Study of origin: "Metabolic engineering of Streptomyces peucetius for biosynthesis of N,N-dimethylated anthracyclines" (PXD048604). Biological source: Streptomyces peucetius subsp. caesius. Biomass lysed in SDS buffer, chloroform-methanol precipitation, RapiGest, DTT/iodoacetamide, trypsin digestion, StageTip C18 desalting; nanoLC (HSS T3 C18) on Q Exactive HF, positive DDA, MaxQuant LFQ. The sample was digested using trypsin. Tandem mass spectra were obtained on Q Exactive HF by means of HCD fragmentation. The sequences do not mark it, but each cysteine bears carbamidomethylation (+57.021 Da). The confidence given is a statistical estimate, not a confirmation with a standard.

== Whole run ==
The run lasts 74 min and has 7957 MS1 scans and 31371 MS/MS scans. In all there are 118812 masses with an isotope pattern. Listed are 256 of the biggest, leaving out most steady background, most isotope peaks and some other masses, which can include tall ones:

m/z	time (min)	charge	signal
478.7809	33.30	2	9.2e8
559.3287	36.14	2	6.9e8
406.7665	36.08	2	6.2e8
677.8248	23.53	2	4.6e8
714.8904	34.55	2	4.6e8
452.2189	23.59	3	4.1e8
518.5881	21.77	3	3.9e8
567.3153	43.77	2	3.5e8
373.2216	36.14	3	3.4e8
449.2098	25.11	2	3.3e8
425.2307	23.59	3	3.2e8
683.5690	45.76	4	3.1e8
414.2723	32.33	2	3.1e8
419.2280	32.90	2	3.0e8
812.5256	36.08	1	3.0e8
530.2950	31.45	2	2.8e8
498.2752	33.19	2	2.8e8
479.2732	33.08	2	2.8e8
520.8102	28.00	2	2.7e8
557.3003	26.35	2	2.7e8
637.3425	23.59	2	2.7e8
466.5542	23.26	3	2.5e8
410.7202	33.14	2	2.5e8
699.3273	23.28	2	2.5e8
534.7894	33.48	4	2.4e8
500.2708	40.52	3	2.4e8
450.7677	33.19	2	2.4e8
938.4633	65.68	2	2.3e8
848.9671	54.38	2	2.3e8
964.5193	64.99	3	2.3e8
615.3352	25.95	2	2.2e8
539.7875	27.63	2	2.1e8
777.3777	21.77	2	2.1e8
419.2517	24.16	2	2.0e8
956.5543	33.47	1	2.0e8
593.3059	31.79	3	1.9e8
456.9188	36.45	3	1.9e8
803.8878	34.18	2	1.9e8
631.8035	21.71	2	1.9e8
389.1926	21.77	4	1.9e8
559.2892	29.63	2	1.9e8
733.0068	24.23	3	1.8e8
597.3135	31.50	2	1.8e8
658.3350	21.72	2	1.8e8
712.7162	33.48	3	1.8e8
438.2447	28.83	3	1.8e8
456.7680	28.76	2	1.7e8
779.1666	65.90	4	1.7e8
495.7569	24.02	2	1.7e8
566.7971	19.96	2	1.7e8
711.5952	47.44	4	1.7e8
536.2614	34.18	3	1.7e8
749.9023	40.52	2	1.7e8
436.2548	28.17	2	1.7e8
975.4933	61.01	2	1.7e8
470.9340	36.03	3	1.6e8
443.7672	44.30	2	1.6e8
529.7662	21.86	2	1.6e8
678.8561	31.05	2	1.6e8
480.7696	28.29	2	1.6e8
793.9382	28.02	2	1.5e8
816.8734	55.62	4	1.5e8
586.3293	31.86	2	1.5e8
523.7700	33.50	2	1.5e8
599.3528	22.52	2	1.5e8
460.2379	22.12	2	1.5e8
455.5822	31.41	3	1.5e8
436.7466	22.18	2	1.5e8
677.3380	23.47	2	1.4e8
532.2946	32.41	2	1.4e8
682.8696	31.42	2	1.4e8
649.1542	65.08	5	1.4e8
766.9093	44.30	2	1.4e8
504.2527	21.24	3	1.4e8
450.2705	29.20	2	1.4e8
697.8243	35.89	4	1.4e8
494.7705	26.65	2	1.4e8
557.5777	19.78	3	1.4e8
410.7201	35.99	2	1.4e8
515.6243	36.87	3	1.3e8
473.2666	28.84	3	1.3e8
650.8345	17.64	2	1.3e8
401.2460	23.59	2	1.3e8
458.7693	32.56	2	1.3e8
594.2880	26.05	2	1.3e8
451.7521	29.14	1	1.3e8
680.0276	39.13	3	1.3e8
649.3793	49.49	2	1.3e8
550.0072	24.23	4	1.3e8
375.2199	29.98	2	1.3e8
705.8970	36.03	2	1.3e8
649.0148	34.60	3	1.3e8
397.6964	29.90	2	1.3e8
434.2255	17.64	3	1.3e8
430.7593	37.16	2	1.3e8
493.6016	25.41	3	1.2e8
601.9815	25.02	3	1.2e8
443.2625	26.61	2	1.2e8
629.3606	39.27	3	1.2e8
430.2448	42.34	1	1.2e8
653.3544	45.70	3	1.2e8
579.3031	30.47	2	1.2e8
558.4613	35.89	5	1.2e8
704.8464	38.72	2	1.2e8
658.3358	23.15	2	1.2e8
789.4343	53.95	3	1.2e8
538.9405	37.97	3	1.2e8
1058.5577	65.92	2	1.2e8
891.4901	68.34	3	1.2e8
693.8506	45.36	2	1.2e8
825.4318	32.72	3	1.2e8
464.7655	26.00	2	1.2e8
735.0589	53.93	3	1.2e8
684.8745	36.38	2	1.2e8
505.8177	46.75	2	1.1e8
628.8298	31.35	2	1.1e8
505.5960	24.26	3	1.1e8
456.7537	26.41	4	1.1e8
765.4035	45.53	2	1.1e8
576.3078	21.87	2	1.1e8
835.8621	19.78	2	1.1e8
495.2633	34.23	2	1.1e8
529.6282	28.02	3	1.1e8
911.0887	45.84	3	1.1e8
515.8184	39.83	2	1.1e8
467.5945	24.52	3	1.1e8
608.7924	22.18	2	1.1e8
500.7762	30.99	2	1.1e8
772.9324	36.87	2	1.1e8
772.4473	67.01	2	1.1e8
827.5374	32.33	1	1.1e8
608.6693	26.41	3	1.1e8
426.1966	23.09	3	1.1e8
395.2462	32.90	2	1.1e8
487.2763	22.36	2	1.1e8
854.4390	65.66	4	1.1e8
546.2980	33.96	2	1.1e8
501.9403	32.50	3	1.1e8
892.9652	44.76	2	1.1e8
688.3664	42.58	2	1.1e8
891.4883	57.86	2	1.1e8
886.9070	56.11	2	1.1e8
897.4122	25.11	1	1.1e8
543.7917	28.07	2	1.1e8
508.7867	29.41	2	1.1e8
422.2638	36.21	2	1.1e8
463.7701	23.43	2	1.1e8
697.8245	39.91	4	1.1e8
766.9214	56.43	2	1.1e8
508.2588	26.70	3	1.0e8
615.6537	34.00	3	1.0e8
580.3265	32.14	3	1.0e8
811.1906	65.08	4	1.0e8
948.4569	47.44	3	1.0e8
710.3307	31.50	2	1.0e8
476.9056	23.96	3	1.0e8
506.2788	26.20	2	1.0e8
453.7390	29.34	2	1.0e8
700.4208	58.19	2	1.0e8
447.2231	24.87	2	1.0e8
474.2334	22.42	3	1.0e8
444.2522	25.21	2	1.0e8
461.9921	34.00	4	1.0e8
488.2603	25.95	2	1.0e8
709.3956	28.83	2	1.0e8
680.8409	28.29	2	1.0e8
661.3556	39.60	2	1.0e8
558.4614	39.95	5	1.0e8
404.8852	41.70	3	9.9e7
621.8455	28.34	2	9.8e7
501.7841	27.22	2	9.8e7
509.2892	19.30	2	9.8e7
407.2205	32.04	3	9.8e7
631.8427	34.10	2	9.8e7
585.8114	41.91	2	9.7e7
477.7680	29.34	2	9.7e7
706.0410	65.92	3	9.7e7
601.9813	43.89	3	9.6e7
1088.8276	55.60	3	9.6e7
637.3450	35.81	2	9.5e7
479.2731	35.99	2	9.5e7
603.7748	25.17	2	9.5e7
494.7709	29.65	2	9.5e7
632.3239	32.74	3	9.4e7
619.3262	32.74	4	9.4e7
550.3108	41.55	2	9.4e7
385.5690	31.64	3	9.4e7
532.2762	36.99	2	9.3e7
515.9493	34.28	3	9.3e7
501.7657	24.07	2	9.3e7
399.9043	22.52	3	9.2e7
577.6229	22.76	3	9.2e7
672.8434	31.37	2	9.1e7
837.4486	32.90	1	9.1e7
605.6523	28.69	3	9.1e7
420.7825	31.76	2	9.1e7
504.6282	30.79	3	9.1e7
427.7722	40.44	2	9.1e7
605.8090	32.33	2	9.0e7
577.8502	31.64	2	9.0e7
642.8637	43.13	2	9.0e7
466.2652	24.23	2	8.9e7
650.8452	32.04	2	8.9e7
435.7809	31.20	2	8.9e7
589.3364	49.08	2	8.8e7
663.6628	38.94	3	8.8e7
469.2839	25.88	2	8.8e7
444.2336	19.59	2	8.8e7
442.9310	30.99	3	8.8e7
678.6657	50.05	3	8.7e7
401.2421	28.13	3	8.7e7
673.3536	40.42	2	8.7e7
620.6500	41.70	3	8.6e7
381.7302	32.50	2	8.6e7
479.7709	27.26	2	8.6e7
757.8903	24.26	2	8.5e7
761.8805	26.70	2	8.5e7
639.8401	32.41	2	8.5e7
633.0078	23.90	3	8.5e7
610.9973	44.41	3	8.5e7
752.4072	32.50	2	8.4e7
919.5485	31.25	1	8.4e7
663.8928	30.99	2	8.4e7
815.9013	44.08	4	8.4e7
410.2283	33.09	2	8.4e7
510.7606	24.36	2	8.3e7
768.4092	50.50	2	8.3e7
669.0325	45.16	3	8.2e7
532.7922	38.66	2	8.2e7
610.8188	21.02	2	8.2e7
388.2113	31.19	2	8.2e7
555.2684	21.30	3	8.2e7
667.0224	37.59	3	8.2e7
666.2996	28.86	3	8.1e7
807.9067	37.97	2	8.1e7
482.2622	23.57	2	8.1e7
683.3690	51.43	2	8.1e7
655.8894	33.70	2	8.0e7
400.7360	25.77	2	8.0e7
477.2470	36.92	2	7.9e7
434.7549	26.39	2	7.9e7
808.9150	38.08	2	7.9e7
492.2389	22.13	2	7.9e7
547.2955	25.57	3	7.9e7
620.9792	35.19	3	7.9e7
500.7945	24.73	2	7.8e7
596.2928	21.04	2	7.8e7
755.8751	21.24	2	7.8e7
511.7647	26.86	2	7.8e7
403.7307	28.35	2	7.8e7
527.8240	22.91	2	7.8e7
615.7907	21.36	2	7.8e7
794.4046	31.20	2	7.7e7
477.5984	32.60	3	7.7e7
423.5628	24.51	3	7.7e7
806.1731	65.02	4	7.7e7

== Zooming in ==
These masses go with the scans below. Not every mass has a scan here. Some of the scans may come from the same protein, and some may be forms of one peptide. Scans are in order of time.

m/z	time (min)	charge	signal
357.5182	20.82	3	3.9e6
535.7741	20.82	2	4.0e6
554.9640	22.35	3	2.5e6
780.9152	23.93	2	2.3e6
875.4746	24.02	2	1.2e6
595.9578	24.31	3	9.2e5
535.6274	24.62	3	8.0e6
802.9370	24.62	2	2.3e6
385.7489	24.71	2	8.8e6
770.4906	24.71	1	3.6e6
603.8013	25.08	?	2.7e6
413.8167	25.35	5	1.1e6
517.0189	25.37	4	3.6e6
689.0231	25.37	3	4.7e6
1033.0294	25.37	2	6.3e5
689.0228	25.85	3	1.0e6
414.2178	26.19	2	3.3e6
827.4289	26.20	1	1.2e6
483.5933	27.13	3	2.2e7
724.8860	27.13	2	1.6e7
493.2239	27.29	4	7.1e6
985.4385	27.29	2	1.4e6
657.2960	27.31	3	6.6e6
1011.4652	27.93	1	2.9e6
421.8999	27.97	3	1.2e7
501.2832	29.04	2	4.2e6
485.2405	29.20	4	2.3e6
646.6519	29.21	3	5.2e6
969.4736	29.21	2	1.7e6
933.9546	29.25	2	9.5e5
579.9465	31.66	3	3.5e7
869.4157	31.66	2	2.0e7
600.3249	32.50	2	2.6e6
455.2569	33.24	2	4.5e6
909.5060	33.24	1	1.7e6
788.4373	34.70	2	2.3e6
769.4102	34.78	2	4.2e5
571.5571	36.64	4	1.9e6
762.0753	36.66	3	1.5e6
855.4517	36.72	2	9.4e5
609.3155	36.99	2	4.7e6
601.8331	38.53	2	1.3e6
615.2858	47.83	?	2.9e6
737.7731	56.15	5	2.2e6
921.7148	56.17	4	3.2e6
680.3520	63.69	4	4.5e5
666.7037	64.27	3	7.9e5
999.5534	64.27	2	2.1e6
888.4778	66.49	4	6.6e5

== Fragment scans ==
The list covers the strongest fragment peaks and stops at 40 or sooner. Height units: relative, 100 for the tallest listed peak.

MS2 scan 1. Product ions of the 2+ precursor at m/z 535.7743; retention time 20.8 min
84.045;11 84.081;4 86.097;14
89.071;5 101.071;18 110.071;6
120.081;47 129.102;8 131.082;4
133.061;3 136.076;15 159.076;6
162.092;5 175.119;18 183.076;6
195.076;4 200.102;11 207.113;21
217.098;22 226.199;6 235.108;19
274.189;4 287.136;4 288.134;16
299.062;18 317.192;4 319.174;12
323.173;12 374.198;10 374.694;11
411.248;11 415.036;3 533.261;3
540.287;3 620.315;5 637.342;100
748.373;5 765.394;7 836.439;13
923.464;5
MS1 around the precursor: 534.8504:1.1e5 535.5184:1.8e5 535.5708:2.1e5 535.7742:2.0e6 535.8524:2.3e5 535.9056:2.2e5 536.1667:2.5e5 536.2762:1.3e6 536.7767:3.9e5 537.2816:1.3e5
Candidate peptides:
  FSAQPEHVR: confident
Source protein: ATP-binding protein (OGH68_20165, A0ABY6I979)
Fragment assignments: 84.045 = imm(E-H2O), 101.071 = imm(Q), 110.071 = imm(H), 120.081 = imm(F), 131.082 = SA-CO internal, 159.076 = SA internal, 175.119 = y(1), 200.102 = AQ internal, 207.113 = a(2), 217.098 = b(2)-H2O, 235.108 = b(2), 274.189 = y(2), 287.136 = SAQ internal, 288.134 = b(3)-H2O, 319.174 = y(5)++, 374.198 = y(6)-H2O++, 374.694 = y(6)-NH3++, 411.248 = y(3), 540.287 = y(4), 620.315 = y(5)-NH3, 637.342 = y(5), 748.373 = y(6)-NH3, 765.394 = y(6), 836.439 = y(7), 923.464 = y(8)

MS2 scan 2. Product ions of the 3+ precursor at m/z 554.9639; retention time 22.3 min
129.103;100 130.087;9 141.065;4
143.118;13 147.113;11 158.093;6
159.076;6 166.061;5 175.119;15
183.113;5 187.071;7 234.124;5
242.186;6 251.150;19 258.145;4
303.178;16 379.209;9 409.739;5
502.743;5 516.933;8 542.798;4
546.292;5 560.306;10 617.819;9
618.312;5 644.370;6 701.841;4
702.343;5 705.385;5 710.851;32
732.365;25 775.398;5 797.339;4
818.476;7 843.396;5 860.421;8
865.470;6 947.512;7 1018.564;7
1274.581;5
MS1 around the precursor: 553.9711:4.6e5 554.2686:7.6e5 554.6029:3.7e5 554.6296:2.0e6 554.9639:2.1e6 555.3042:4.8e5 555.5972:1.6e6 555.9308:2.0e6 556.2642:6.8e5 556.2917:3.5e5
Candidate peptides:
  LKGEDTAEIRTATEK via the M+1 peak: confident
Fragment assignments: 129.103 = y(1)-H2O, 130.087 = y(1)-NH3, 147.113 = y(1), 242.186 = b(2), 258.145 = y(2)-H2O, 409.739 = y(7)++, 516.933 = y(14)+++, 560.306 = y(10)++, 617.819 = y(11)++, 701.841 = y(13)-H2O++, 702.343 = y(13)-NH3++, 705.385 = y(6), 710.851 = y(13)++, 818.476 = y(7), 947.512 = y(8), 1018.564 = y(9)

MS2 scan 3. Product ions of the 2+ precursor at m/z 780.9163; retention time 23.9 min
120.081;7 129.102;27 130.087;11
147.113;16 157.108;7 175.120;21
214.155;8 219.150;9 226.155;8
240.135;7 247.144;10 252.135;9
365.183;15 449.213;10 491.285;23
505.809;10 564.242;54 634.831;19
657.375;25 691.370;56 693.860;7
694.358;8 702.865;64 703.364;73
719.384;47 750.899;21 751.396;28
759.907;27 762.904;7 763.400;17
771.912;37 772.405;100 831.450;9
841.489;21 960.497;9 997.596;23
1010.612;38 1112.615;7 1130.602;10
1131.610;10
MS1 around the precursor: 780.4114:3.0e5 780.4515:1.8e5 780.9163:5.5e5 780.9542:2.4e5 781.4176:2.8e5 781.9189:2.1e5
Candidate peptides:
  RYEDRPGVVGTVGR: fairly confident
Fragment assignments: 157.108 = y(1)-H2O, 175.120 = y(1), 449.213 = b(3), 564.242 = b(4), 693.860 = b(13)++, 694.358 = y(13)-NH3++, 702.865 = y(13)++, 703.364 = y(13)++ isotope, 771.912 = precursor-H2O++, 772.405 = precursor-NH3++, 841.489 = y(9), 997.596 = y(10), 1112.615 = y(11)

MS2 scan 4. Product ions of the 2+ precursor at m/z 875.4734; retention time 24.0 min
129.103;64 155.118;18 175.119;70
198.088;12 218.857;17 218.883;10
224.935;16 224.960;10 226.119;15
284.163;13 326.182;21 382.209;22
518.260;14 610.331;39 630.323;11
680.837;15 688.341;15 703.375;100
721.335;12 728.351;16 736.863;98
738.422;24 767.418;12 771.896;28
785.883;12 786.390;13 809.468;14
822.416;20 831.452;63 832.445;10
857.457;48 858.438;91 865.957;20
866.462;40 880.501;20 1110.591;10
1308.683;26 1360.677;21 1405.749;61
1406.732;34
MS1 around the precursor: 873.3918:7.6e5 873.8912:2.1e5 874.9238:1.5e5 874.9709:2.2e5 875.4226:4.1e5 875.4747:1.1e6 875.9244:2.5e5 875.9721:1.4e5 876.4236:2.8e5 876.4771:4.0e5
Candidate peptides:
  QSKPPTTEAAPAVAQPR via the M+1 peak: confident
Fragment assignments: 175.119 = y(1), 198.088 = b(2)-H2O, 326.182 = b(3)-H2O, 703.375 = y(14)++, 738.422 = y(7), 767.418 = y(15)++, 809.468 = y(8), 865.957 = precursor-H2O++, 866.462 = precursor-NH3++, 880.501 = y(9), 1110.591 = y(11), 1308.683 = y(13), 1405.749 = y(14)

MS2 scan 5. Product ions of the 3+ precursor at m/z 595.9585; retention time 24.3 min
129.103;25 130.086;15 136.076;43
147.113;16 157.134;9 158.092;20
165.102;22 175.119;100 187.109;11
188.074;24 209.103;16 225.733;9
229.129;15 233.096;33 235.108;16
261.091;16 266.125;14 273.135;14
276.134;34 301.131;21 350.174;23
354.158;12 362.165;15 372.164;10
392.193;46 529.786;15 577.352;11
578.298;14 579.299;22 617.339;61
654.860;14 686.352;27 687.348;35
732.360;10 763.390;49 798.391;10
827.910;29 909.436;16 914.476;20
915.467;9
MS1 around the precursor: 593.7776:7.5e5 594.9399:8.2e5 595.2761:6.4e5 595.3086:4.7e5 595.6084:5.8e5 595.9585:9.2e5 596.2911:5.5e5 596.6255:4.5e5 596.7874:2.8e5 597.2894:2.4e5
Candidate peptides:
  MEGCLHAVRN(+0.98)GVNTAR: fairly confident
Source protein: Acetylglutamate kinase (argB, A0ABY6I2V5)
Fragment assignments: 158.092 = y(1)-NH3, 165.102 = y(3)-H2O++, 175.119 = y(1), 209.103 = HA internal, 229.129 = y(2)-NH3, 233.096 = a(2), 261.091 = b(2), 529.786 = y(10)++, 617.339 = y(6), 654.860 = y(12)++, 732.360 = y(7), 763.390 = y(14)++, 827.910 = y(15)++

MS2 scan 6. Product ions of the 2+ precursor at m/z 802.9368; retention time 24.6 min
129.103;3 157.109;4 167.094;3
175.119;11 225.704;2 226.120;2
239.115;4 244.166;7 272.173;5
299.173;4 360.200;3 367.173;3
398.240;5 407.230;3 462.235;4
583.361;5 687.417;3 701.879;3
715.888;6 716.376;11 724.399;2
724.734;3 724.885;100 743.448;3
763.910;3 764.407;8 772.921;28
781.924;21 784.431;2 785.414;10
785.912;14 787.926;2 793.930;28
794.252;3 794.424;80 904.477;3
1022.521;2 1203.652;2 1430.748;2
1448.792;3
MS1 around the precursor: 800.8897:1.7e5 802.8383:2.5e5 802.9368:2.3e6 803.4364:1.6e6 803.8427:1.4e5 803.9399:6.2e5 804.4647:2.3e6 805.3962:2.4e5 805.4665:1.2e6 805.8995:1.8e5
Candidate peptides:
  RAILEQASGYRGQR: fairly confident
Source protein: Large ribosomal subunit protein bL20 (rplT, A0ABY6I2H7)
Fragment assignments: 157.109 = y(1)-H2O, 175.119 = y(1), 360.200 = y(3), 583.361 = b(5), 715.888 = b(13)++, 716.376 = y(13)-NH3++, 724.885 = y(13)++, 793.930 = precursor-H2O++, 794.424 = precursor-NH3++, 1022.521 = y(9), 1430.748 = b(13)

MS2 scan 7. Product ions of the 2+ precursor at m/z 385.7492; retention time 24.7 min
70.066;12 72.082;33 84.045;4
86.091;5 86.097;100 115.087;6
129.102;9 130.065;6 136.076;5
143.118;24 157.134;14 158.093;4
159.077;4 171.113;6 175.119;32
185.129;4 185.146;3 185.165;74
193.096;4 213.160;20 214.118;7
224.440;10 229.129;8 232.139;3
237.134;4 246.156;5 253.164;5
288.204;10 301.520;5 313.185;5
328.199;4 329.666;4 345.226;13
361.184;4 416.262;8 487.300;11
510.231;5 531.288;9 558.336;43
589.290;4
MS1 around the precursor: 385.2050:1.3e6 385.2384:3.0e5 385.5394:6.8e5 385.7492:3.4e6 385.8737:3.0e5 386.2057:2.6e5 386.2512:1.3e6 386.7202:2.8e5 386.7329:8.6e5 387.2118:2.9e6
Candidate peptides:
  LVAAAVAR: confident
Source protein: ATP-binding protein (OGH68_20165, A0ABY6I979)
Fragment assignments: 72.082 = imm(V), 86.097 = imm(L/I), 143.118 = VA-CO internal, 158.093 = y(1)-NH3, 171.113 = VA internal, 175.119 = y(1), 185.165 = a(2), 213.160 = b(2), 214.118 = AAA internal, 229.129 = y(2)-NH3, 246.156 = y(2), 313.185 = VAAA internal, 328.199 = y(3)-NH3, 345.226 = y(3), 416.262 = y(4), 487.300 = y(5), 558.336 = y(6)

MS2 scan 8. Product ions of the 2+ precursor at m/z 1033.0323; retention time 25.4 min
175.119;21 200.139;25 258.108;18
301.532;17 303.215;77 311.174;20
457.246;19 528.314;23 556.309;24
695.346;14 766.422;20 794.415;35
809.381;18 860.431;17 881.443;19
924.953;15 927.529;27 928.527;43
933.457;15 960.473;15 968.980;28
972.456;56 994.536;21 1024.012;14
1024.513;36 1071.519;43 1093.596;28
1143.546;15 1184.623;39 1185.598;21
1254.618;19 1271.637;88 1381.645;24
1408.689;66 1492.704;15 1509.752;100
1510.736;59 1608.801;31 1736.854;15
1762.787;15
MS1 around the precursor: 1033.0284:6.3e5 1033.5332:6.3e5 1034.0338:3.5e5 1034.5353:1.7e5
Candidate peptides:
  AKEQVTHSLVYNYNDRK: confident
Source protein: Large ribosomal subunit protein bL20 (rplT, A0ABY6I2H7)
Fragment assignments: 200.139 = b(2), 258.108 = EQ internal, 303.215 = y(2), 311.174 = b(3)-H2O, 457.246 = b(4), 528.314 = a(5), 556.309 = b(5), 695.346 = y(5), 766.422 = a(7), 794.415 = b(7), 809.381 = y(6), 860.431 = y(14)-NH3++, 881.443 = b(8), 924.953 = y(15)-NH3++, 933.457 = y(15)++, 972.456 = y(7), 994.536 = b(9), 1024.012 = precursor-H2O++, 1024.513 = precursor-NH3++, 1071.519 = y(8), 1093.596 = b(10), 1184.623 = y(9), 1254.618 = y(10)-NH3, 1271.637 = y(10), 1408.689 = y(11), 1492.704 = y(12)-NH3, 1509.752 = y(12), 1608.801 = y(13), 1736.854 = y(14)

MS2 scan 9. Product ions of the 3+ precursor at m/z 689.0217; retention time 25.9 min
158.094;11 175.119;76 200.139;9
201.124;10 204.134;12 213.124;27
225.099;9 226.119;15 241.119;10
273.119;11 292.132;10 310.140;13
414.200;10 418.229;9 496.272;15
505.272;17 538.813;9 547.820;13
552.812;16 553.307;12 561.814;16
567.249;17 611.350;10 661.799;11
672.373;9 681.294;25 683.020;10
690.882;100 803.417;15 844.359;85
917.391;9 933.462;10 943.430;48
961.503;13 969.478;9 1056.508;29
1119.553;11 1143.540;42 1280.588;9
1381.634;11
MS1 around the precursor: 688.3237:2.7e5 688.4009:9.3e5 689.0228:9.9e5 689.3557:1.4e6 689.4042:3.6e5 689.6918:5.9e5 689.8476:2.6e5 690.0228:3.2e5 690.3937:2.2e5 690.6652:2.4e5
Candidate peptides:
  KAKEQVTHSLVYNYNDR: confident
Source protein: Large ribosomal subunit protein bL20 (rplT, A0ABY6I2H7)
Fragment assignments: 158.094 = y(1)-NH3, 175.119 = y(1), 200.139 = b(2), 201.124 = VT internal, 225.099 = HS internal, 273.119 = y(2)-NH3, 496.272 = b(9)-H2O++, 505.272 = b(9)++, 552.812 = b(10)-H2O++, 553.307 = b(10)-NH3++, 561.814 = b(10)++, 567.249 = y(4), 611.350 = b(11)++, 681.294 = y(5), 683.020 = precursor-H2O+++, 844.359 = y(6), 933.462 = y(15)++, 943.430 = y(7), 1056.508 = y(8), 1143.540 = y(9), 1280.588 = y(10), 1381.634 = y(11)

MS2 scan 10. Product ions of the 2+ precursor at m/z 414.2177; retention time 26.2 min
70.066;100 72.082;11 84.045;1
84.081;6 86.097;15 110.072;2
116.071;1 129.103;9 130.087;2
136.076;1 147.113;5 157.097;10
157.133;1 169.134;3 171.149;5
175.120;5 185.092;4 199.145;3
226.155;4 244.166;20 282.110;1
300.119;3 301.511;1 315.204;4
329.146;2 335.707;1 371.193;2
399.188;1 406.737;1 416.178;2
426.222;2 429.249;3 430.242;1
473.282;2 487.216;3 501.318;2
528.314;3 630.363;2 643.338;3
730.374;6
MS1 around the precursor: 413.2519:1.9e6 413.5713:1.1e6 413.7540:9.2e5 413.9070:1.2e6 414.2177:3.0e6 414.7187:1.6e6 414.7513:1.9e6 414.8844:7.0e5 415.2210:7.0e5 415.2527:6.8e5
Candidate peptides:
  PSDVNAPK: confident
Source protein: Large ribosomal subunit protein bL20 (rplT, A0ABY6I2H7)
Fragment assignments: 70.066 = imm(P), 72.082 = imm(V), 84.081 = imm(K-NH3), 129.103 = y(1)-H2O, 130.087 = y(1)-NH3, 147.113 = y(1), 157.097 = a(2), 185.092 = b(2), 226.155 = y(2)-H2O, 244.166 = y(2), 282.110 = b(3)-H2O, 300.119 = b(3), 315.204 = y(3), 329.146 = DVN internal, 371.193 = a(4), 399.188 = b(4), 416.178 = SDVN internal, 429.249 = y(4), 528.314 = y(5), 643.338 = y(6), 730.374 = y(7)

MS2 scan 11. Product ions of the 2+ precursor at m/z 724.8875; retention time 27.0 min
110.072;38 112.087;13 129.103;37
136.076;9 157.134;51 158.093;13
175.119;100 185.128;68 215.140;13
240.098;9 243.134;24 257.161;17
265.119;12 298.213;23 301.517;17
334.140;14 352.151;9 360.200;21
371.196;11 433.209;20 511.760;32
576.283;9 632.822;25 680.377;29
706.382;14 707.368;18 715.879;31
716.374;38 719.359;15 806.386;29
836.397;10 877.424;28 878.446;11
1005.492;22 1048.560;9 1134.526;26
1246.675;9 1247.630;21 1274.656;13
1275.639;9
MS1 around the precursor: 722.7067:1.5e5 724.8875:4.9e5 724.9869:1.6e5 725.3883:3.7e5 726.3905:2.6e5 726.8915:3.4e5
Relative to scan 6, this peptide measures about 156.10 Da lighter. The peaks in common include scan 6's y(1) and y(3). Shifted by that mass: scan 6's b(13) to 1274.656 (b(12) here).
Candidate peptides:
  AILEQASGYRGQR: fairly confident
Source protein: Large ribosomal subunit protein bL20 (rplT, A0ABY6I2H7)
Fragment assignments: 112.087 = imm(R-NH3), 136.076 = imm(Y), 157.134 = a(2), 158.093 = y(1)-NH3, 175.119 = y(1), 185.128 = b(2), 215.140 = LE-CO internal, 243.134 = LE internal, 298.213 = b(3), 360.200 = y(3), 371.196 = LEQ internal, 511.760 = y(9)++, 576.283 = y(10)++, 632.822 = y(11)++, 715.879 = precursor-H2O++, 716.374 = precursor-NH3++, 719.359 = y(6)-NH3, 806.386 = y(7)-NH3, 877.424 = y(8)-NH3, 1005.492 = y(9)-NH3, 1134.526 = y(10)-NH3, 1274.656 = b(12)

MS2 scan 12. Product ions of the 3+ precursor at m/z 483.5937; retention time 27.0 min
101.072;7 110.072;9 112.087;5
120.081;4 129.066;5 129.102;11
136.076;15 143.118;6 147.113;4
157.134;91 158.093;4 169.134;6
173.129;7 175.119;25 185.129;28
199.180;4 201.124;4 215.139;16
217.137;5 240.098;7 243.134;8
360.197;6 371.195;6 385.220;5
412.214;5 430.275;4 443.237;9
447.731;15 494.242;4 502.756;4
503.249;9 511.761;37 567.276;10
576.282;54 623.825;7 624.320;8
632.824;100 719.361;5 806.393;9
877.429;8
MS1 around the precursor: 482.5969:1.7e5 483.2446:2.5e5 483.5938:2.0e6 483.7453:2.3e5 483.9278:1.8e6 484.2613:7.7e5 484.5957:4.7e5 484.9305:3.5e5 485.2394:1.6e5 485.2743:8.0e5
The same neutral mass as scan 11, in a different charge state and at about the same time. Recurring here: scan 11's b(2), y(1), y(3), y(9)++, y(10)++ and y(11)++.
Candidate peptides:
  AILEQASGYRGQR: confident
Source protein: Large ribosomal subunit protein bL20 (rplT, A0ABY6I2H7)
Fragment assignments: 101.072 = imm(Q), 112.087 = imm(R-NH3), 136.076 = imm(Y), 157.134 = a(2), 158.093 = y(1)-NH3, 175.119 = y(1), 185.129 = b(2), 215.139 = LE-CO internal, 243.134 = LE internal, 360.197 = y(3), 371.195 = LEQ internal, 412.214 = y(7)++, 447.731 = y(8)++, 502.756 = y(9)-H2O++, 503.249 = y(9)-NH3++, 511.761 = y(9)++, 567.276 = y(10)-H2O++, 576.282 = y(10)++, 632.824 = y(11)++, 719.361 = y(6)-NH3, 806.393 = y(7)-NH3, 877.429 = y(8)-NH3

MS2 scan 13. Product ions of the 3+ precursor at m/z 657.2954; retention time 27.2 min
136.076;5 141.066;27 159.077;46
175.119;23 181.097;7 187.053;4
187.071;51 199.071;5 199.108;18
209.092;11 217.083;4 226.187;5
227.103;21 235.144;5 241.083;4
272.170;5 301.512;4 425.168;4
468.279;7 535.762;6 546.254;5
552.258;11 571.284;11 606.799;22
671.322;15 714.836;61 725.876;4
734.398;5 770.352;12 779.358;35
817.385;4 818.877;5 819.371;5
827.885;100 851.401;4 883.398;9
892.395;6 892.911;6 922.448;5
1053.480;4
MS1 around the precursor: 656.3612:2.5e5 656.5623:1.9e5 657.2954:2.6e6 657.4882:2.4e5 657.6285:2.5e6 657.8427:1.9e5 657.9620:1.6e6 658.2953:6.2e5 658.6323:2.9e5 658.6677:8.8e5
Candidate peptides:
  GEEPESEAAMAAAEEHRR: confident
Fragment assignments: 159.077 = a(2), 175.119 = y(1), 187.071 = b(2), 199.071 = ES-H2O internal, 199.108 = EP-CO internal, 209.092 = EP-H2O internal, 217.083 = ES internal, 227.103 = EP internal, 468.279 = y(3), 535.762 = y(9)++, 552.258 = y(15)+++, 571.284 = y(10)++, 606.799 = y(11)++, 671.322 = y(12)++, 714.836 = y(13)++, 770.352 = y(14)-H2O++, 779.358 = y(14)++, 818.877 = y(15)-H2O++, 819.371 = y(15)-NH3++, 827.885 = y(15)++, 883.398 = y(16)-H2O++, 922.448 = y(8)-NH3

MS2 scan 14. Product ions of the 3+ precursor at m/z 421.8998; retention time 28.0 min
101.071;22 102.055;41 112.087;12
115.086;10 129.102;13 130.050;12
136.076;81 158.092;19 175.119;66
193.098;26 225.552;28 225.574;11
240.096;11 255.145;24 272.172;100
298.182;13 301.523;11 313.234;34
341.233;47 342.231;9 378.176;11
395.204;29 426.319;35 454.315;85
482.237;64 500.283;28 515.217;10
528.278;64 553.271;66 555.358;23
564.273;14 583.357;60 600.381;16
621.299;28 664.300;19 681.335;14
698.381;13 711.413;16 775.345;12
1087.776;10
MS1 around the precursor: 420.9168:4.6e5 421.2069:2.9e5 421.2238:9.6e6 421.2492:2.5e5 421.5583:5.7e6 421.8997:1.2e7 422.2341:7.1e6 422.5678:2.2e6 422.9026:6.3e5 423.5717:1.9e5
Compared with scan 6, this peptide measures about 341.18 Da lighter. Recurring here: scan 6's b(5) and y(1). Shifted by that mass: that scan's y(9) to 681.335 (y(6) here).
Candidate peptides:
  RAILEQASGYR: confident
Source protein: Large ribosomal subunit protein bL20 (rplT, A0ABY6I2H7)
Fragment assignments: 101.071 = imm(Q), 102.055 = imm(E), 112.087 = imm(R-NH3), 136.076 = imm(Y), 158.092 = y(1)-NH3, 175.119 = y(1), 313.234 = a(3), 341.233 = b(3), 378.176 = y(3)-NH3, 395.204 = y(3), 426.319 = a(4), 454.315 = b(4), 482.237 = y(4), 553.271 = y(5), 555.358 = a(5), 583.357 = b(5), 664.300 = y(6)-NH3, 681.335 = y(6), 711.413 = b(6)

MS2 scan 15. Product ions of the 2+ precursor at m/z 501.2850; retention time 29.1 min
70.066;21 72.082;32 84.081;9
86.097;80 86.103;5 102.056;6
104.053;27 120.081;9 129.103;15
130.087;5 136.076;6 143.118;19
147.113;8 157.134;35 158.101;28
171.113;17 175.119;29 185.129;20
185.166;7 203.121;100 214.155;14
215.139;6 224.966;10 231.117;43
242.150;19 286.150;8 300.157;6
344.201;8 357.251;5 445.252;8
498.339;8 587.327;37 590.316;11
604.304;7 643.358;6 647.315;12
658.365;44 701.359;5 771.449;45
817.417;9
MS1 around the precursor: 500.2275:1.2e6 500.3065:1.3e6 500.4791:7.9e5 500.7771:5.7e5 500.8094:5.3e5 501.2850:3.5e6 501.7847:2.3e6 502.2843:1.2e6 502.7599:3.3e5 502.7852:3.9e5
Candidate peptides:
  MVLAGQVQR: confident
Source protein: Acetylglutamate kinase (argB, A0ABY6I2V5)
Fragment assignments: 72.082 = imm(V), 86.097 = imm(L/I), 104.053 = imm(M), 157.134 = LA-CO internal, 175.119 = y(1), 185.129 = LA internal, 203.121 = a(2), 231.117 = b(2), 242.150 = LAG internal, 286.150 = y(2)-NH3, 344.201 = b(3), 587.327 = y(5), 658.365 = y(6), 771.449 = y(7)

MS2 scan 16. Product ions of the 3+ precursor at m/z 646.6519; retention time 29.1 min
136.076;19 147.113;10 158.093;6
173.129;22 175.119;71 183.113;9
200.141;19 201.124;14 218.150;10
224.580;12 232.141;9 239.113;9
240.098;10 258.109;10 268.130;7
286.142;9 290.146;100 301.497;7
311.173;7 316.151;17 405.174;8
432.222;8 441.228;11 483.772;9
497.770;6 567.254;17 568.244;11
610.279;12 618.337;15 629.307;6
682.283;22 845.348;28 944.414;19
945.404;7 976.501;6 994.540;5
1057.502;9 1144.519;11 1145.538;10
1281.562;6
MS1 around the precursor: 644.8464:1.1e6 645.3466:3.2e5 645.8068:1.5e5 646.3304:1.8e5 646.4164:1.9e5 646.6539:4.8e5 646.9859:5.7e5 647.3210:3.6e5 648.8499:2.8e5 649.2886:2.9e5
Against scan 8, this peptide measures about 127.12 Da lighter. Shared peaks include that scan's b(2) and b(9). Shifted by that mass: scan 8's y(5) to 568.244 (y(4) here), y(7) to 845.348 (y(6) here), y(8) to 944.414 (y(7) here), y(9) to 1057.502 (y(8) here), y(10) to 1144.519 (y(9) here).
Candidate peptides:
  AKEQVTHSLVYNYN(+0.98)DR: confident
Source protein: Large ribosomal subunit protein bL20 (rplT, A0ABY6I2H7)
Fragment assignments: 136.076 = imm(Y), 158.093 = y(1)-NH3, 173.129 = VT-CO internal, 175.119 = y(1), 183.113 = b(2)-NH3, 200.141 = b(2), 201.124 = VT internal, 239.113 = TH internal, 240.098 = EQ-H2O internal, 258.109 = EQ internal, 290.146 = y(2), 311.173 = b(3)-H2O, 405.174 = y(3), 432.222 = b(8)-H2O++, 441.228 = b(8)++, 497.770 = b(9)++, 568.244 = y(4), 682.283 = y(5), 845.348 = y(6), 944.414 = y(7), 994.540 = b(9), 1057.502 = y(8), 1144.519 = y(9)

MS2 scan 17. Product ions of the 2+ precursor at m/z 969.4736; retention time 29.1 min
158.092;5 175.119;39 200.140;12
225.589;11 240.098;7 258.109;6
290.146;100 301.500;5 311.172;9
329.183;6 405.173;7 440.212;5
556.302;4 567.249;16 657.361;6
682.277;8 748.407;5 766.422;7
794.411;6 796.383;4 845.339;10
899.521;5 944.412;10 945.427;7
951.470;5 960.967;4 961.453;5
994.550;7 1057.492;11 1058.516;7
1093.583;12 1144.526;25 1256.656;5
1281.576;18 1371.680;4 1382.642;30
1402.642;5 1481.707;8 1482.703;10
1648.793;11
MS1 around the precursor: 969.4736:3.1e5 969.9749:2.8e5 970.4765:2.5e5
Same neutral mass as scan 16, at another charge and at about the same time. Shared peaks include that scan's y(1), y(2), y(3), y(5), y(6), y(7), y(8) and y(9).
Candidate peptides:
  AKEQVTHSLVYNYN(+0.98)DR: fairly confident
  AKEQVTHSLVYN(+0.98)YNDR: doubtful
Same sequence; the site is what is uncertain.
Source protein: Large ribosomal subunit protein bL20 (rplT, A0ABY6I2H7)
Fragment assignments (best match): 158.092 = y(1)-NH3, 175.119 = y(1), 200.140 = b(2), 240.098 = EQ-H2O internal, 258.109 = EQ internal, 290.146 = y(2), 311.172 = b(3)-H2O, 329.183 = b(3), 405.173 = y(3), 440.212 = b(4)-NH3, 556.302 = b(5), 657.361 = b(6), 682.277 = y(5), 766.422 = a(7), 794.411 = b(7), 796.383 = y(13)-H2O++, 845.339 = y(6), 944.412 = y(7), 960.967 = precursor-NH3++, 994.550 = b(9), 1057.492 = y(8), 1093.583 = b(10), 1144.526 = y(9), 1256.656 = b(11), 1281.576 = y(10), 1382.642 = y(11), 1481.707 = y(12), 1482.703 = y(12) isotope, 1648.793 = b(14)

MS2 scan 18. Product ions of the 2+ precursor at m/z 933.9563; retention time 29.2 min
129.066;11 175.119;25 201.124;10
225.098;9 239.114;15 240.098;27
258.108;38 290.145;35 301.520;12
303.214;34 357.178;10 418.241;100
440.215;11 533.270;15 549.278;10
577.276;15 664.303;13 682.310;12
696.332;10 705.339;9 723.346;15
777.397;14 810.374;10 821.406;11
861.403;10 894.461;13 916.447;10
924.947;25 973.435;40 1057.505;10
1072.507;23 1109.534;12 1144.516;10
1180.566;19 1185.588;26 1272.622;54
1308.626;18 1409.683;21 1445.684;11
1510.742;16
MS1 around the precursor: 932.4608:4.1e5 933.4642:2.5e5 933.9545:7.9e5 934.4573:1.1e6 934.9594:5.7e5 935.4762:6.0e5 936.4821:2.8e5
Candidate peptides:
  EQVTHSLVYNYN(+0.98)DRK: confident
Source protein: Large ribosomal subunit protein bL20 (rplT, A0ABY6I2H7)
Fragment assignments: 201.124 = VT internal, 225.098 = HS internal, 239.114 = TH internal, 240.098 = b(2)-H2O, 258.108 = b(2), 303.214 = y(2), 357.178 = b(3), 418.241 = y(3), 440.215 = b(4)-H2O, 533.270 = y(4), 577.276 = b(5)-H2O, 664.303 = b(6)-H2O, 682.310 = b(6), 696.332 = y(5), 705.339 = y(11)++, 777.397 = b(7)-H2O, 810.374 = y(6), 894.461 = b(8), 924.947 = precursor-H2O++, 973.435 = y(7), 1072.507 = y(8), 1185.588 = y(9), 1272.622 = y(10), 1409.683 = y(11), 1510.742 = y(12)

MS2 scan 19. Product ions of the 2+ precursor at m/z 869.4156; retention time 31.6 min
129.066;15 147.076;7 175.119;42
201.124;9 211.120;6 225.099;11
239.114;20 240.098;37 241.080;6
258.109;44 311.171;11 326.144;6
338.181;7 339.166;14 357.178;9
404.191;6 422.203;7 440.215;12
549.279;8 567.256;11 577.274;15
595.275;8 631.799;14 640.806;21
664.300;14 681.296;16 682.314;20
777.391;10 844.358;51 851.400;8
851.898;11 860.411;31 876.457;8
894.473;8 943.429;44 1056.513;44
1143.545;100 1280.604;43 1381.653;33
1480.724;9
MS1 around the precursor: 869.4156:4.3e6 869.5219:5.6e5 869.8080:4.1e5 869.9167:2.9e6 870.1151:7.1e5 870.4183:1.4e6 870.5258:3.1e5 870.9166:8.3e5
Compared with scan 9, the neutral mass is about 327.23 Da lighter. Recurring here: scan 9's y(4), y(5), y(6), y(7), y(8), y(9), y(10) and y(11).
Candidate peptides:
  EQVTHSLVYNYNDR: confident
Source protein: Large ribosomal subunit protein bL20 (rplT, A0ABY6I2H7)
Fragment assignments: 175.119 = y(1), 201.124 = VT internal, 211.120 = TH-CO internal, 225.099 = HS internal, 239.114 = TH internal, 240.098 = b(2)-H2O, 241.080 = b(2)-NH3, 258.109 = b(2), 326.144 = THS internal, 338.181 = VTH internal, 339.166 = b(3)-H2O, 357.178 = b(3), 404.191 = y(3), 440.215 = b(4)-H2O, 567.256 = y(4), 577.274 = b(5)-H2O, 631.799 = y(10)-H2O++, 640.806 = y(10)++, 664.300 = b(6)-H2O, 681.296 = y(5), 682.314 = b(6), 777.391 = b(7)-H2O, 844.358 = y(6), 860.411 = precursor-H2O++, 876.457 = b(8)-H2O, 894.473 = b(8), 943.429 = y(7), 1056.513 = y(8), 1143.545 = y(9), 1280.604 = y(10), 1381.653 = y(11), 1480.724 = y(12)

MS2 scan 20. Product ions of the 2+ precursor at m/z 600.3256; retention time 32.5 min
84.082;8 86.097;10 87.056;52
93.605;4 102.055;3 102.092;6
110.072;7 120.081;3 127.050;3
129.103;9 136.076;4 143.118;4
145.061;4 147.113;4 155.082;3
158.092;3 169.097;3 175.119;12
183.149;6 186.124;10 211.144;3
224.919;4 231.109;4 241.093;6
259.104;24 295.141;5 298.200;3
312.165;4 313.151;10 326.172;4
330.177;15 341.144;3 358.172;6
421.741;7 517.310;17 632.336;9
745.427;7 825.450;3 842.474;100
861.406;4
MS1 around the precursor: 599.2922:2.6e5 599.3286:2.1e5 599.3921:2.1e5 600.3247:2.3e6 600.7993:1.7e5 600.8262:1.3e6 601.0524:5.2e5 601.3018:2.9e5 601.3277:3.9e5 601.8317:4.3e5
Candidate peptides:
  GSNVPLDATAVR: confident
Source protein: TerD family protein (OGH68_10680, A0ABY6I502)
Fragment assignments: 86.097 = imm(L/I), 87.056 = imm(N), 127.050 = b(2)-H2O, 145.061 = b(2), 158.092 = y(1)-NH3, 175.119 = y(1), 183.149 = PL-CO internal, 211.144 = PL internal, 231.109 = a(3), 241.093 = b(3)-H2O, 259.104 = b(3), 326.172 = PLD internal, 330.177 = a(4), 341.144 = b(4)-NH3, 358.172 = b(4), 421.741 = y(8)++, 517.310 = y(5), 632.336 = y(6), 745.427 = y(7), 825.450 = y(8)-NH3, 842.474 = y(8)

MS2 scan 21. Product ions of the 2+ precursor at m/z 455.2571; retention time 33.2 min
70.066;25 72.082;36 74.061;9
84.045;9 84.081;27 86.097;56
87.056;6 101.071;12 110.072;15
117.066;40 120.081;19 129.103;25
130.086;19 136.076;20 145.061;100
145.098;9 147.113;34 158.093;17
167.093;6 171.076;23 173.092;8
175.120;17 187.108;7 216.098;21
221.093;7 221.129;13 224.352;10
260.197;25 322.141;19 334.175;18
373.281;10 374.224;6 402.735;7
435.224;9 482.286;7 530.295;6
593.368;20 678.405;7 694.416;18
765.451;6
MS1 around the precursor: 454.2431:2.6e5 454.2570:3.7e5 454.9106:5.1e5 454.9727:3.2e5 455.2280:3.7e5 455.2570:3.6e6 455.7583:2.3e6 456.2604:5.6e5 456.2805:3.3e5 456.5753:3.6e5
Candidate peptides:
  SGATGYLLK: confident
Source protein: Response regulator transcription factor (OGH68_09290, A0ABY6I4J2)
Fragment assignments: 74.061 = imm(T), 84.081 = imm(K-NH3), 86.097 = imm(L/I), 117.066 = a(2), 129.103 = y(1)-H2O, 130.086 = y(1)-NH3, 136.076 = imm(Y), 145.061 = b(2), 145.098 = AT-CO internal, 147.113 = y(1), 173.092 = AT internal, 216.098 = b(3), 221.093 = GY internal, 260.197 = y(2), 322.141 = TGY internal, 334.175 = GYL internal, 373.281 = y(3), 374.224 = y(7)-H2O++, 402.735 = y(8)-H2O++, 435.224 = TGYL internal, 593.368 = y(5), 694.416 = y(6), 765.451 = y(7)

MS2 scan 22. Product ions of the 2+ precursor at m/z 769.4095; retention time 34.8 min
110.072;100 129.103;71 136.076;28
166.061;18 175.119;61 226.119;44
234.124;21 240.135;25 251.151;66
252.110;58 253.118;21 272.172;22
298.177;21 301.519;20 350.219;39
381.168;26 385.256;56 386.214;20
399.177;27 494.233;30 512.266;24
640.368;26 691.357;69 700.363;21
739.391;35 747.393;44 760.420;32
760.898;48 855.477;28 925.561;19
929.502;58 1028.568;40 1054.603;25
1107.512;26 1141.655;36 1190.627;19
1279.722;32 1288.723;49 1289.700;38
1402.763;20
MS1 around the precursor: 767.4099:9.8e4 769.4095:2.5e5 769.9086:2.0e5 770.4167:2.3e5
Candidate peptides: none found

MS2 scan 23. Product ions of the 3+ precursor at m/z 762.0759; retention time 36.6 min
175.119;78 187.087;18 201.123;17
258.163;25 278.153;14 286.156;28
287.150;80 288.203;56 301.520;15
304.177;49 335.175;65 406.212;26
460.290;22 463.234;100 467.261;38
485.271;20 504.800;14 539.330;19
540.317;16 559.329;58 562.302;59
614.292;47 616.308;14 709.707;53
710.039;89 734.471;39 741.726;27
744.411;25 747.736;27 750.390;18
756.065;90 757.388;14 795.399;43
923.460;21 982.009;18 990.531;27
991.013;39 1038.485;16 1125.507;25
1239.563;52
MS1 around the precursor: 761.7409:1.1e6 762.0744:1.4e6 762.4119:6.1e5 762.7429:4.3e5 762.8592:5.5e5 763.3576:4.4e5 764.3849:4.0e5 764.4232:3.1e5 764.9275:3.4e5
Candidate peptides:
  FRPSFERPEELAERPAPVR via the M+1 peak: tentative
Fragment assignments: 175.119 = y(1), 287.150 = b(2)-NH3, 304.177 = b(2), 504.800 = y(9)++, 539.330 = y(5), 756.065 = precursor-NH3+++, 982.009 = y(17)-NH3++, 990.531 = y(17)++

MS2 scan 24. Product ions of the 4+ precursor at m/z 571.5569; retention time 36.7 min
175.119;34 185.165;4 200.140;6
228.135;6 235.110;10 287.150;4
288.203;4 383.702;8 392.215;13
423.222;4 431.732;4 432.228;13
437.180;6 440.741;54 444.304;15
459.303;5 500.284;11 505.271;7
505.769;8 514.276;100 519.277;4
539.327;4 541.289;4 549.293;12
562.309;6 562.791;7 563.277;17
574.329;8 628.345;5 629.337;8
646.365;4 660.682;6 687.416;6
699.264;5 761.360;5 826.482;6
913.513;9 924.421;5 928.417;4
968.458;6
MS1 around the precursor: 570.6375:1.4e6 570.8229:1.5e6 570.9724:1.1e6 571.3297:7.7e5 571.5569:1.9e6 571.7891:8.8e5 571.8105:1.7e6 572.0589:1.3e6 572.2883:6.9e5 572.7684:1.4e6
Candidate peptides:
  FRPSFERPEELAERPAPVR: tentative
Fragment assignments: 175.119 = y(1), 287.150 = b(2)-NH3, 539.327 = y(5), 660.682 = y(17)+++

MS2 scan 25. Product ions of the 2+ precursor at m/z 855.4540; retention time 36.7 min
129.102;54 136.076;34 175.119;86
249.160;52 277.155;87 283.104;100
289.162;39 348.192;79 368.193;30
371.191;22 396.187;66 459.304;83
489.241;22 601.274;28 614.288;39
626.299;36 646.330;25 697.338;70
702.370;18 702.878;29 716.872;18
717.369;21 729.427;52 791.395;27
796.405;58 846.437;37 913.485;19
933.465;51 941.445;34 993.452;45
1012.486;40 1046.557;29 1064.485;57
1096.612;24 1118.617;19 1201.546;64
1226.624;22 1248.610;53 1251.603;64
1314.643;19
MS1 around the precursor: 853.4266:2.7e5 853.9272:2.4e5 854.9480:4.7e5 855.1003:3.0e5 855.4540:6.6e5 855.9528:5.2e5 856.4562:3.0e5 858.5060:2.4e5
Candidate peptides:
  LYAISDLHVAHAENR via the M+1 peak: fairly confident
Fragment assignments: 136.076 = imm(Y), 175.119 = y(1), 249.160 = a(2), 277.155 = b(2), 289.162 = y(2), 348.192 = b(3), 489.241 = y(4), 626.299 = y(5), 697.338 = y(6), 716.872 = y(13)++, 717.369 = y(13)++ isotope, 796.405 = y(7), 846.437 = precursor-NH3++, 913.485 = b(8), 933.465 = y(8), 1046.557 = y(9), 1248.610 = y(11)

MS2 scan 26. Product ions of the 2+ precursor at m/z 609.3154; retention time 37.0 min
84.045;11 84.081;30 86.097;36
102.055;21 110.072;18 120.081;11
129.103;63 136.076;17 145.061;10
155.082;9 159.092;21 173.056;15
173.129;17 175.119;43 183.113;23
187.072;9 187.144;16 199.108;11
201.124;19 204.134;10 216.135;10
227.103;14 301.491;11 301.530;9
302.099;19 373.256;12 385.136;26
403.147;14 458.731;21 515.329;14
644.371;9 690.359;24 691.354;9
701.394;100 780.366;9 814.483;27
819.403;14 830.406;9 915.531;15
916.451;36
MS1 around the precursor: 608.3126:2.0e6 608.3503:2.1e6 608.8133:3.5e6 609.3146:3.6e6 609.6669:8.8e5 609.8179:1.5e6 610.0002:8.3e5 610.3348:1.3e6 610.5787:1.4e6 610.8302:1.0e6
Candidate peptides:
  VTTPEAMDVVR: confident
Source protein: Acetylglutamate kinase (argB, A0ABY6I2V5)
Fragment assignments: 84.045 = imm(E-H2O), 102.055 = imm(E), 173.129 = a(2), 175.119 = y(1), 183.113 = b(2)-H2O, 201.124 = b(2), 373.256 = y(3), 458.731 = y(8)++, 690.359 = y(6), 819.403 = y(7), 916.451 = y(8)
Likely also present: DGETIGEIQVR [z=2] - 173.056 = b(2), 302.099 = b(3), 403.147 = b(4), 515.329 = y(4), 644.371 = y(5), 701.394 = y(6), 814.483 = y(7), 915.531 = y(8)

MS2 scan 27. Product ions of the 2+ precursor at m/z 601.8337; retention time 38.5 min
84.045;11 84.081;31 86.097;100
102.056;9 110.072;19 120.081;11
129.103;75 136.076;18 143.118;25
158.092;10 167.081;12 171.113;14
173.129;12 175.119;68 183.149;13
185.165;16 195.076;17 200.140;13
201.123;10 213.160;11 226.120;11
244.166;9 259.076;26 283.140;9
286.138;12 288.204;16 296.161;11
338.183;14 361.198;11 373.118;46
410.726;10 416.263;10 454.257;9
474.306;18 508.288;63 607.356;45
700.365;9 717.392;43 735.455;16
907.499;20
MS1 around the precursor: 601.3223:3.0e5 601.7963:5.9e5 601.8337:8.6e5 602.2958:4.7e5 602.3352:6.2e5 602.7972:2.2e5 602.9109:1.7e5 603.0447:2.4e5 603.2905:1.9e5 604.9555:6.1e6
Candidate peptides:
  (-17.03)-QALGDKVGIYR: confident
Source protein: Imidazoleglycerol-phosphate dehydratase (hisB, A0ABY6I6X1)
Fragment assignments: 84.045 = a(1), 84.081 = imm(K-NH3), 86.097 = imm(L/I), 136.076 = imm(Y), 143.118 = LG-CO internal, 158.092 = y(1)-NH3, 171.113 = LG internal, 175.119 = y(1), 286.138 = LGD internal, 296.161 = b(3), 338.183 = y(2), 454.257 = y(8)++, 508.288 = y(4), 607.356 = y(5), 735.455 = y(6), 907.499 = y(8)

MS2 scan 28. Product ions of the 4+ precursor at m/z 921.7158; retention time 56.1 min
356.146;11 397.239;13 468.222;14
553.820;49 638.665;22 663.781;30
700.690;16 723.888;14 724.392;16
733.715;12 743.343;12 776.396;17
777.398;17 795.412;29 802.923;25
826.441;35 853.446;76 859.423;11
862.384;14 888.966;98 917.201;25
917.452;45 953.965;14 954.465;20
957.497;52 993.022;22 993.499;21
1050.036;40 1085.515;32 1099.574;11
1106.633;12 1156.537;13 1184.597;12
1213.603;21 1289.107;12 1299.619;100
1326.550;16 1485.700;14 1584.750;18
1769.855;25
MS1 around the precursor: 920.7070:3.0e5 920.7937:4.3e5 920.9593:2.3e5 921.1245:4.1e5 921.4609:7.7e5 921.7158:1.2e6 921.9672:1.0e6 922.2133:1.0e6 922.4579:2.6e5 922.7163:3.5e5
Candidate peptides:
  ALEAGRIDGSDVDWVNAHATGTPAGDLAEFTTLRR via the M+1 peak: fairly confident
Fragment assignments: 397.239 = y(6)++, 553.820 = y(9)++, 638.665 = y(18)+++, 723.888 = y(13)++, 724.392 = y(13)++ isotope, 743.343 = b(14)++, 795.412 = y(22)+++, 802.923 = y(15)++, 826.441 = b(8), 853.446 = y(16)++, 888.966 = y(17)++, 917.201 = precursor-NH3++++, 917.452 = precursor-NH3++++ isotope, 953.965 = b(18)++, 954.465 = b(18)++ isotope, 957.497 = y(18)++, 993.022 = y(19)++, 1050.036 = y(20)++, 1085.515 = b(11), 1099.574 = y(21)++, 1106.633 = y(9), 1184.597 = b(12), 1289.107 = b(26)++, 1299.619 = b(13), 1485.700 = b(14), 1584.750 = b(15), 1769.855 = b(17)

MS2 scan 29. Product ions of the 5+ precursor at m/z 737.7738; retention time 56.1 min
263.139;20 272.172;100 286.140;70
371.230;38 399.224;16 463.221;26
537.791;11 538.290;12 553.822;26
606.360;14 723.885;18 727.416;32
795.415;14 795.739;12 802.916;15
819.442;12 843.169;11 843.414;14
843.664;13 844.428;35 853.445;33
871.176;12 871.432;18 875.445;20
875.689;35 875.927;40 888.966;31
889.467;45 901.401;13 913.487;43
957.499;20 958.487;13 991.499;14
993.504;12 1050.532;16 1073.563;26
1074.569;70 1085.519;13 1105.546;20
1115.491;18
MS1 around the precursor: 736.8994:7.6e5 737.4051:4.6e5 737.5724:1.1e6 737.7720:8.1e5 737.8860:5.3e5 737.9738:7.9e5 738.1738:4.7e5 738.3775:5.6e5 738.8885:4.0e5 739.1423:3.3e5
Candidate peptides:
  ALEAGRIDGSDVDWVNAHATGTPAGDLAEFTTLRR via the M+2 peak: tentative
Fragment assignments: 553.822 = y(9)++, 723.885 = y(13)++, 795.415 = y(22)+++, 802.916 = y(15)++, 844.428 = y(16)-H2O++, 853.445 = y(16)++, 888.966 = y(17)++, 889.467 = y(17)++ isotope, 957.499 = y(18)++, 1085.519 = b(11)

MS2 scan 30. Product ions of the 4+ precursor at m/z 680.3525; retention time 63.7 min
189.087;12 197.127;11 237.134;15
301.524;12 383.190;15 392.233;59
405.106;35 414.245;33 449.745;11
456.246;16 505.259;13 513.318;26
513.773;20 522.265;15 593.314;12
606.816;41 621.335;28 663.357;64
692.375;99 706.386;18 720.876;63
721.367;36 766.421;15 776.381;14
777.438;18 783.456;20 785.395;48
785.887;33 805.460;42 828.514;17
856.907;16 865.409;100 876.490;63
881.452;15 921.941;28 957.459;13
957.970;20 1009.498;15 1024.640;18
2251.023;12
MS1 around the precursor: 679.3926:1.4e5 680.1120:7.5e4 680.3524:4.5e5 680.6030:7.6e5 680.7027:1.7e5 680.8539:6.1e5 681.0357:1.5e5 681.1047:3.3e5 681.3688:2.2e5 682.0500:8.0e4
Candidate peptides:
  VHGIDVALAICEDLWQDGGRVPAAR: confident
Fragment assignments: 197.127 = VP internal, 237.134 = b(2), 392.233 = y(8)++, 405.106 = CED internal, 414.245 = y(4), 449.745 = y(9)++, 505.259 = y(10)-NH3++, 513.318 = y(5), 513.773 = y(10)++, 522.265 = b(5), 606.816 = y(11)++, 621.335 = b(6), 663.357 = y(12)++, 692.375 = b(7), 720.876 = y(13)++, 766.421 = y(8)-NH3, 776.381 = y(14)-H2O++, 783.456 = y(8), 785.395 = y(14)++, 805.460 = b(8), 856.907 = y(15)-NH3++, 865.409 = y(15)++, 876.490 = b(9), 881.452 = y(9)-NH3, 921.941 = y(16)++, 957.459 = y(17)++, 1009.498 = y(10)-NH3

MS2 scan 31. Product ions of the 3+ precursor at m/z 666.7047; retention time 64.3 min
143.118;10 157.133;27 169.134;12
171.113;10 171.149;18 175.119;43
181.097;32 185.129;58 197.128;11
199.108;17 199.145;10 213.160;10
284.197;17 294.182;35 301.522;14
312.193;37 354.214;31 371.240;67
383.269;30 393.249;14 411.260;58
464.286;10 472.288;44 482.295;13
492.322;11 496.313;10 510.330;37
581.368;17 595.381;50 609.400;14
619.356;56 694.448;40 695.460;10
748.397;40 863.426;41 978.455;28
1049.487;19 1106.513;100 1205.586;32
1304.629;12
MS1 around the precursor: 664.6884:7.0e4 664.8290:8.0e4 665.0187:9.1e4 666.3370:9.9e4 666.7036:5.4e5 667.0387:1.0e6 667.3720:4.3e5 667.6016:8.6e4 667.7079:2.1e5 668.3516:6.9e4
Candidate peptides:
  IAVPTLVVVGADDEFTPVR: confident
Fragment assignments: 143.118 = AV-CO internal, 157.133 = a(2), 169.134 = VP-CO internal, 171.113 = AV internal, 171.149 = VV-CO internal, 175.119 = y(1), 181.097 = PT-H2O internal, 185.129 = b(2), 197.128 = VP internal, 199.108 = PT internal, 199.145 = VV internal, 213.160 = LV internal, 284.197 = b(3), 294.182 = PTL-H2O internal, 312.193 = PTL internal, 354.214 = y(3)-NH3, 371.240 = y(3), 411.260 = VPTL internal, 464.286 = b(5)-H2O, 472.288 = y(4), 482.295 = b(5), 510.330 = PTLVV internal, 595.381 = b(6), 609.400 = PTLVVV internal, 619.356 = y(5), 694.448 = b(7), 748.397 = y(6), 863.426 = y(7), 978.455 = y(8), 1049.487 = y(9), 1106.513 = y(10), 1205.586 = y(11)

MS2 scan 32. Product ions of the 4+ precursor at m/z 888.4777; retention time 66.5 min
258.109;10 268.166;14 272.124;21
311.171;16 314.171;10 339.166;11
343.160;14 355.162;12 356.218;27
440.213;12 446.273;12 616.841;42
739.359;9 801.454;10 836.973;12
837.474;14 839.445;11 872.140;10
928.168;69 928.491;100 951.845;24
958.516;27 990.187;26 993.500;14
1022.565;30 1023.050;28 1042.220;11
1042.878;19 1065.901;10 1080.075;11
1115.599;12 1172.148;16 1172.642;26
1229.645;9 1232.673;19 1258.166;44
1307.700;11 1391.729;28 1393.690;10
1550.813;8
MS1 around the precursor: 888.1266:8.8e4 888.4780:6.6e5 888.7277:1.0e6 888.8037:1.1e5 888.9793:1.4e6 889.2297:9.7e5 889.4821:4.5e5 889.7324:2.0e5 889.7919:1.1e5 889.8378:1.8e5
Candidate peptides:
  LLEAGVDAPAVGDLADKGADVLLDGLSRFPEISAR: fairly confident
Fragment assignments: 258.109 = EAG internal, 268.166 = PAV internal, 272.124 = GVD internal, 314.171 = LEA internal, 343.160 = AGVD internal, 355.162 = DAPA internal, 356.218 = b(3), 440.213 = PAVGD internal, 446.273 = y(4), 616.841 = y(11)++, 836.973 = y(15)++, 837.474 = y(15)++ isotope, 872.140 = y(25)+++, 928.168 = y(27)+++, 951.845 = y(28)+++, 958.516 = y(18)++, 990.187 = y(29)+++, 1022.565 = y(19)++, 1042.220 = y(31)+++, 1065.901 = y(32)+++, 1080.075 = y(20)++, 1115.599 = y(21)++, 1172.148 = y(22)++, 1172.642 = y(22)++ isotope, 1229.645 = y(23)++, 1232.673 = y(11), 1258.166 = y(24)++, 1307.700 = y(25)++, 1391.729 = y(27)++

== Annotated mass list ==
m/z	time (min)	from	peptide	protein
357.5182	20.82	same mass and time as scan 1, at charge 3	FSAQPEHVR	ATP-binding protein (A0ABY6I979)
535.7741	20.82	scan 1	FSAQPEHVR	ATP-binding protein (A0ABY6I979)
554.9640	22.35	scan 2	LKGEDTAEIRTATEK via the M+1 peak	-
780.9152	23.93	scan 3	RYEDRPGVVGTVGR	-
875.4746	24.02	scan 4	QSKPPTTEAAPAVAQPR via the M+1 peak	-
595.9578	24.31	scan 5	MEGCLHAVRN(+0.98)GVNTAR	argB
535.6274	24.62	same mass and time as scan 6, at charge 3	RAILEQASGYRGQR	rplT
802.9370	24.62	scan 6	RAILEQASGYRGQR	rplT
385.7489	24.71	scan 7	LVAAAVAR	ATP-binding protein (A0ABY6I979)
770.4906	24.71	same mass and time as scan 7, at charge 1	LVAAAVAR	ATP-binding protein (A0ABY6I979)
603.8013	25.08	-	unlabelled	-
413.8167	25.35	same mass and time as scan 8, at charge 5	AKEQVTHSLVYNYNDRK	rplT
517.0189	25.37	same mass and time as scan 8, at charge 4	AKEQVTHSLVYNYNDRK	rplT
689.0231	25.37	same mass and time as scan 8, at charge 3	AKEQVTHSLVYNYNDRK	rplT
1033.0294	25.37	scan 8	AKEQVTHSLVYNYNDRK	rplT
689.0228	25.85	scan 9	KAKEQVTHSLVYNYNDR	rplT
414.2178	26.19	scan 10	PSDVNAPK	rplT
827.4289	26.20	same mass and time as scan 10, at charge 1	PSDVNAPK	rplT
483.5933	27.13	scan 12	AILEQASGYRGQR	rplT
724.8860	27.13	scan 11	AILEQASGYRGQR	rplT
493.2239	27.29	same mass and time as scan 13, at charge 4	GEEPESEAAMAAAEEHRR	-
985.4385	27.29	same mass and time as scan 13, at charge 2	GEEPESEAAMAAAEEHRR	-
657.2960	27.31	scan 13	GEEPESEAAMAAAEEHRR	-
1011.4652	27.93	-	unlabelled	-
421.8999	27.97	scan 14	RAILEQASGYR	rplT
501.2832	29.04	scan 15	MVLAGQVQR	argB
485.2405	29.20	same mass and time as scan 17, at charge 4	AKEQVTHSLVYNYN(+0.98)DR (site uncertain)	rplT
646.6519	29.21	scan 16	AKEQVTHSLVYNYN(+0.98)DR	rplT
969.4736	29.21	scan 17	AKEQVTHSLVYNYN(+0.98)DR (site uncertain)	rplT
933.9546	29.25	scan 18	EQVTHSLVYNYN(+0.98)DRK	rplT
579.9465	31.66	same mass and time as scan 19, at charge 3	EQVTHSLVYNYNDR	rplT
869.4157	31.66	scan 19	EQVTHSLVYNYNDR	rplT
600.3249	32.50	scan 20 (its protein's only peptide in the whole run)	GSNVPLDATAVR	TerD family protein (A0ABY6I502) (rests on one peptide)
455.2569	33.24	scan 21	SGATGYLLK	Response regulator transcription factor (A0ABY6I4J2)
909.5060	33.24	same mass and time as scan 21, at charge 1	SGATGYLLK	Response regulator transcription factor (A0ABY6I4J2)
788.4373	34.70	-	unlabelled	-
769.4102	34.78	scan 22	unlabelled	-
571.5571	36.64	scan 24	FRPSFERPEELAERPAPVR (uncertain)	-
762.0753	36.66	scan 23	FRPSFERPEELAERPAPVR via the M+1 peak (uncertain)	-
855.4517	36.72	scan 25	LYAISDLHVAHAENR via the M+1 peak	-
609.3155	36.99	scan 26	VTTPEAMDVVR	argB
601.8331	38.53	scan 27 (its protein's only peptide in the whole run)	(-17.03)-QALGDKVGIYR	hisB (rests on one peptide)
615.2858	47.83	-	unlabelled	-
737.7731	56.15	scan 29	ALEAGRIDGSDVDWVNAHATGTPAGDLAEFTTLRR via the M+2 peak (uncertain)	-
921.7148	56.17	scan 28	ALEAGRIDGSDVDWVNAHATGTPAGDLAEFTTLRR via the M+1 peak	-
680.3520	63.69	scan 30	VHGIDVALAICEDLWQDGGRVPAAR	-
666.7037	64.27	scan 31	IAVPTLVVVGADDEFTPVR	-
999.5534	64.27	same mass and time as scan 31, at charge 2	IAVPTLVVVGADDEFTPVR	-
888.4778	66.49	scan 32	LLEAGVDAPAVGDLADKGADVLLDGLSRFPEISAR	-

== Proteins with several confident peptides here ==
- Scans 1 and 7: 2 peptides of ATP-binding protein (OGH68_20165, A0ABY6I979). These scans cover residues 8-16 and 20-27 of its 149 residues.
- Scans 5, 15 and 26: 3 peptides of Acetylglutamate kinase (argB, A0ABY6I2V5). These scans cover residues 92-111 and 253-268 of its 300 residues.
- Scans 6, 8, 9, 10, 11, 12, 14, 16, 17, 18 and 19: 9 peptides of Large ribosomal subunit protein bL20 (rplT, A0ABY6I2H7). These scans cover residues 15-28, 34-51 and 118-125 of its 127 residues.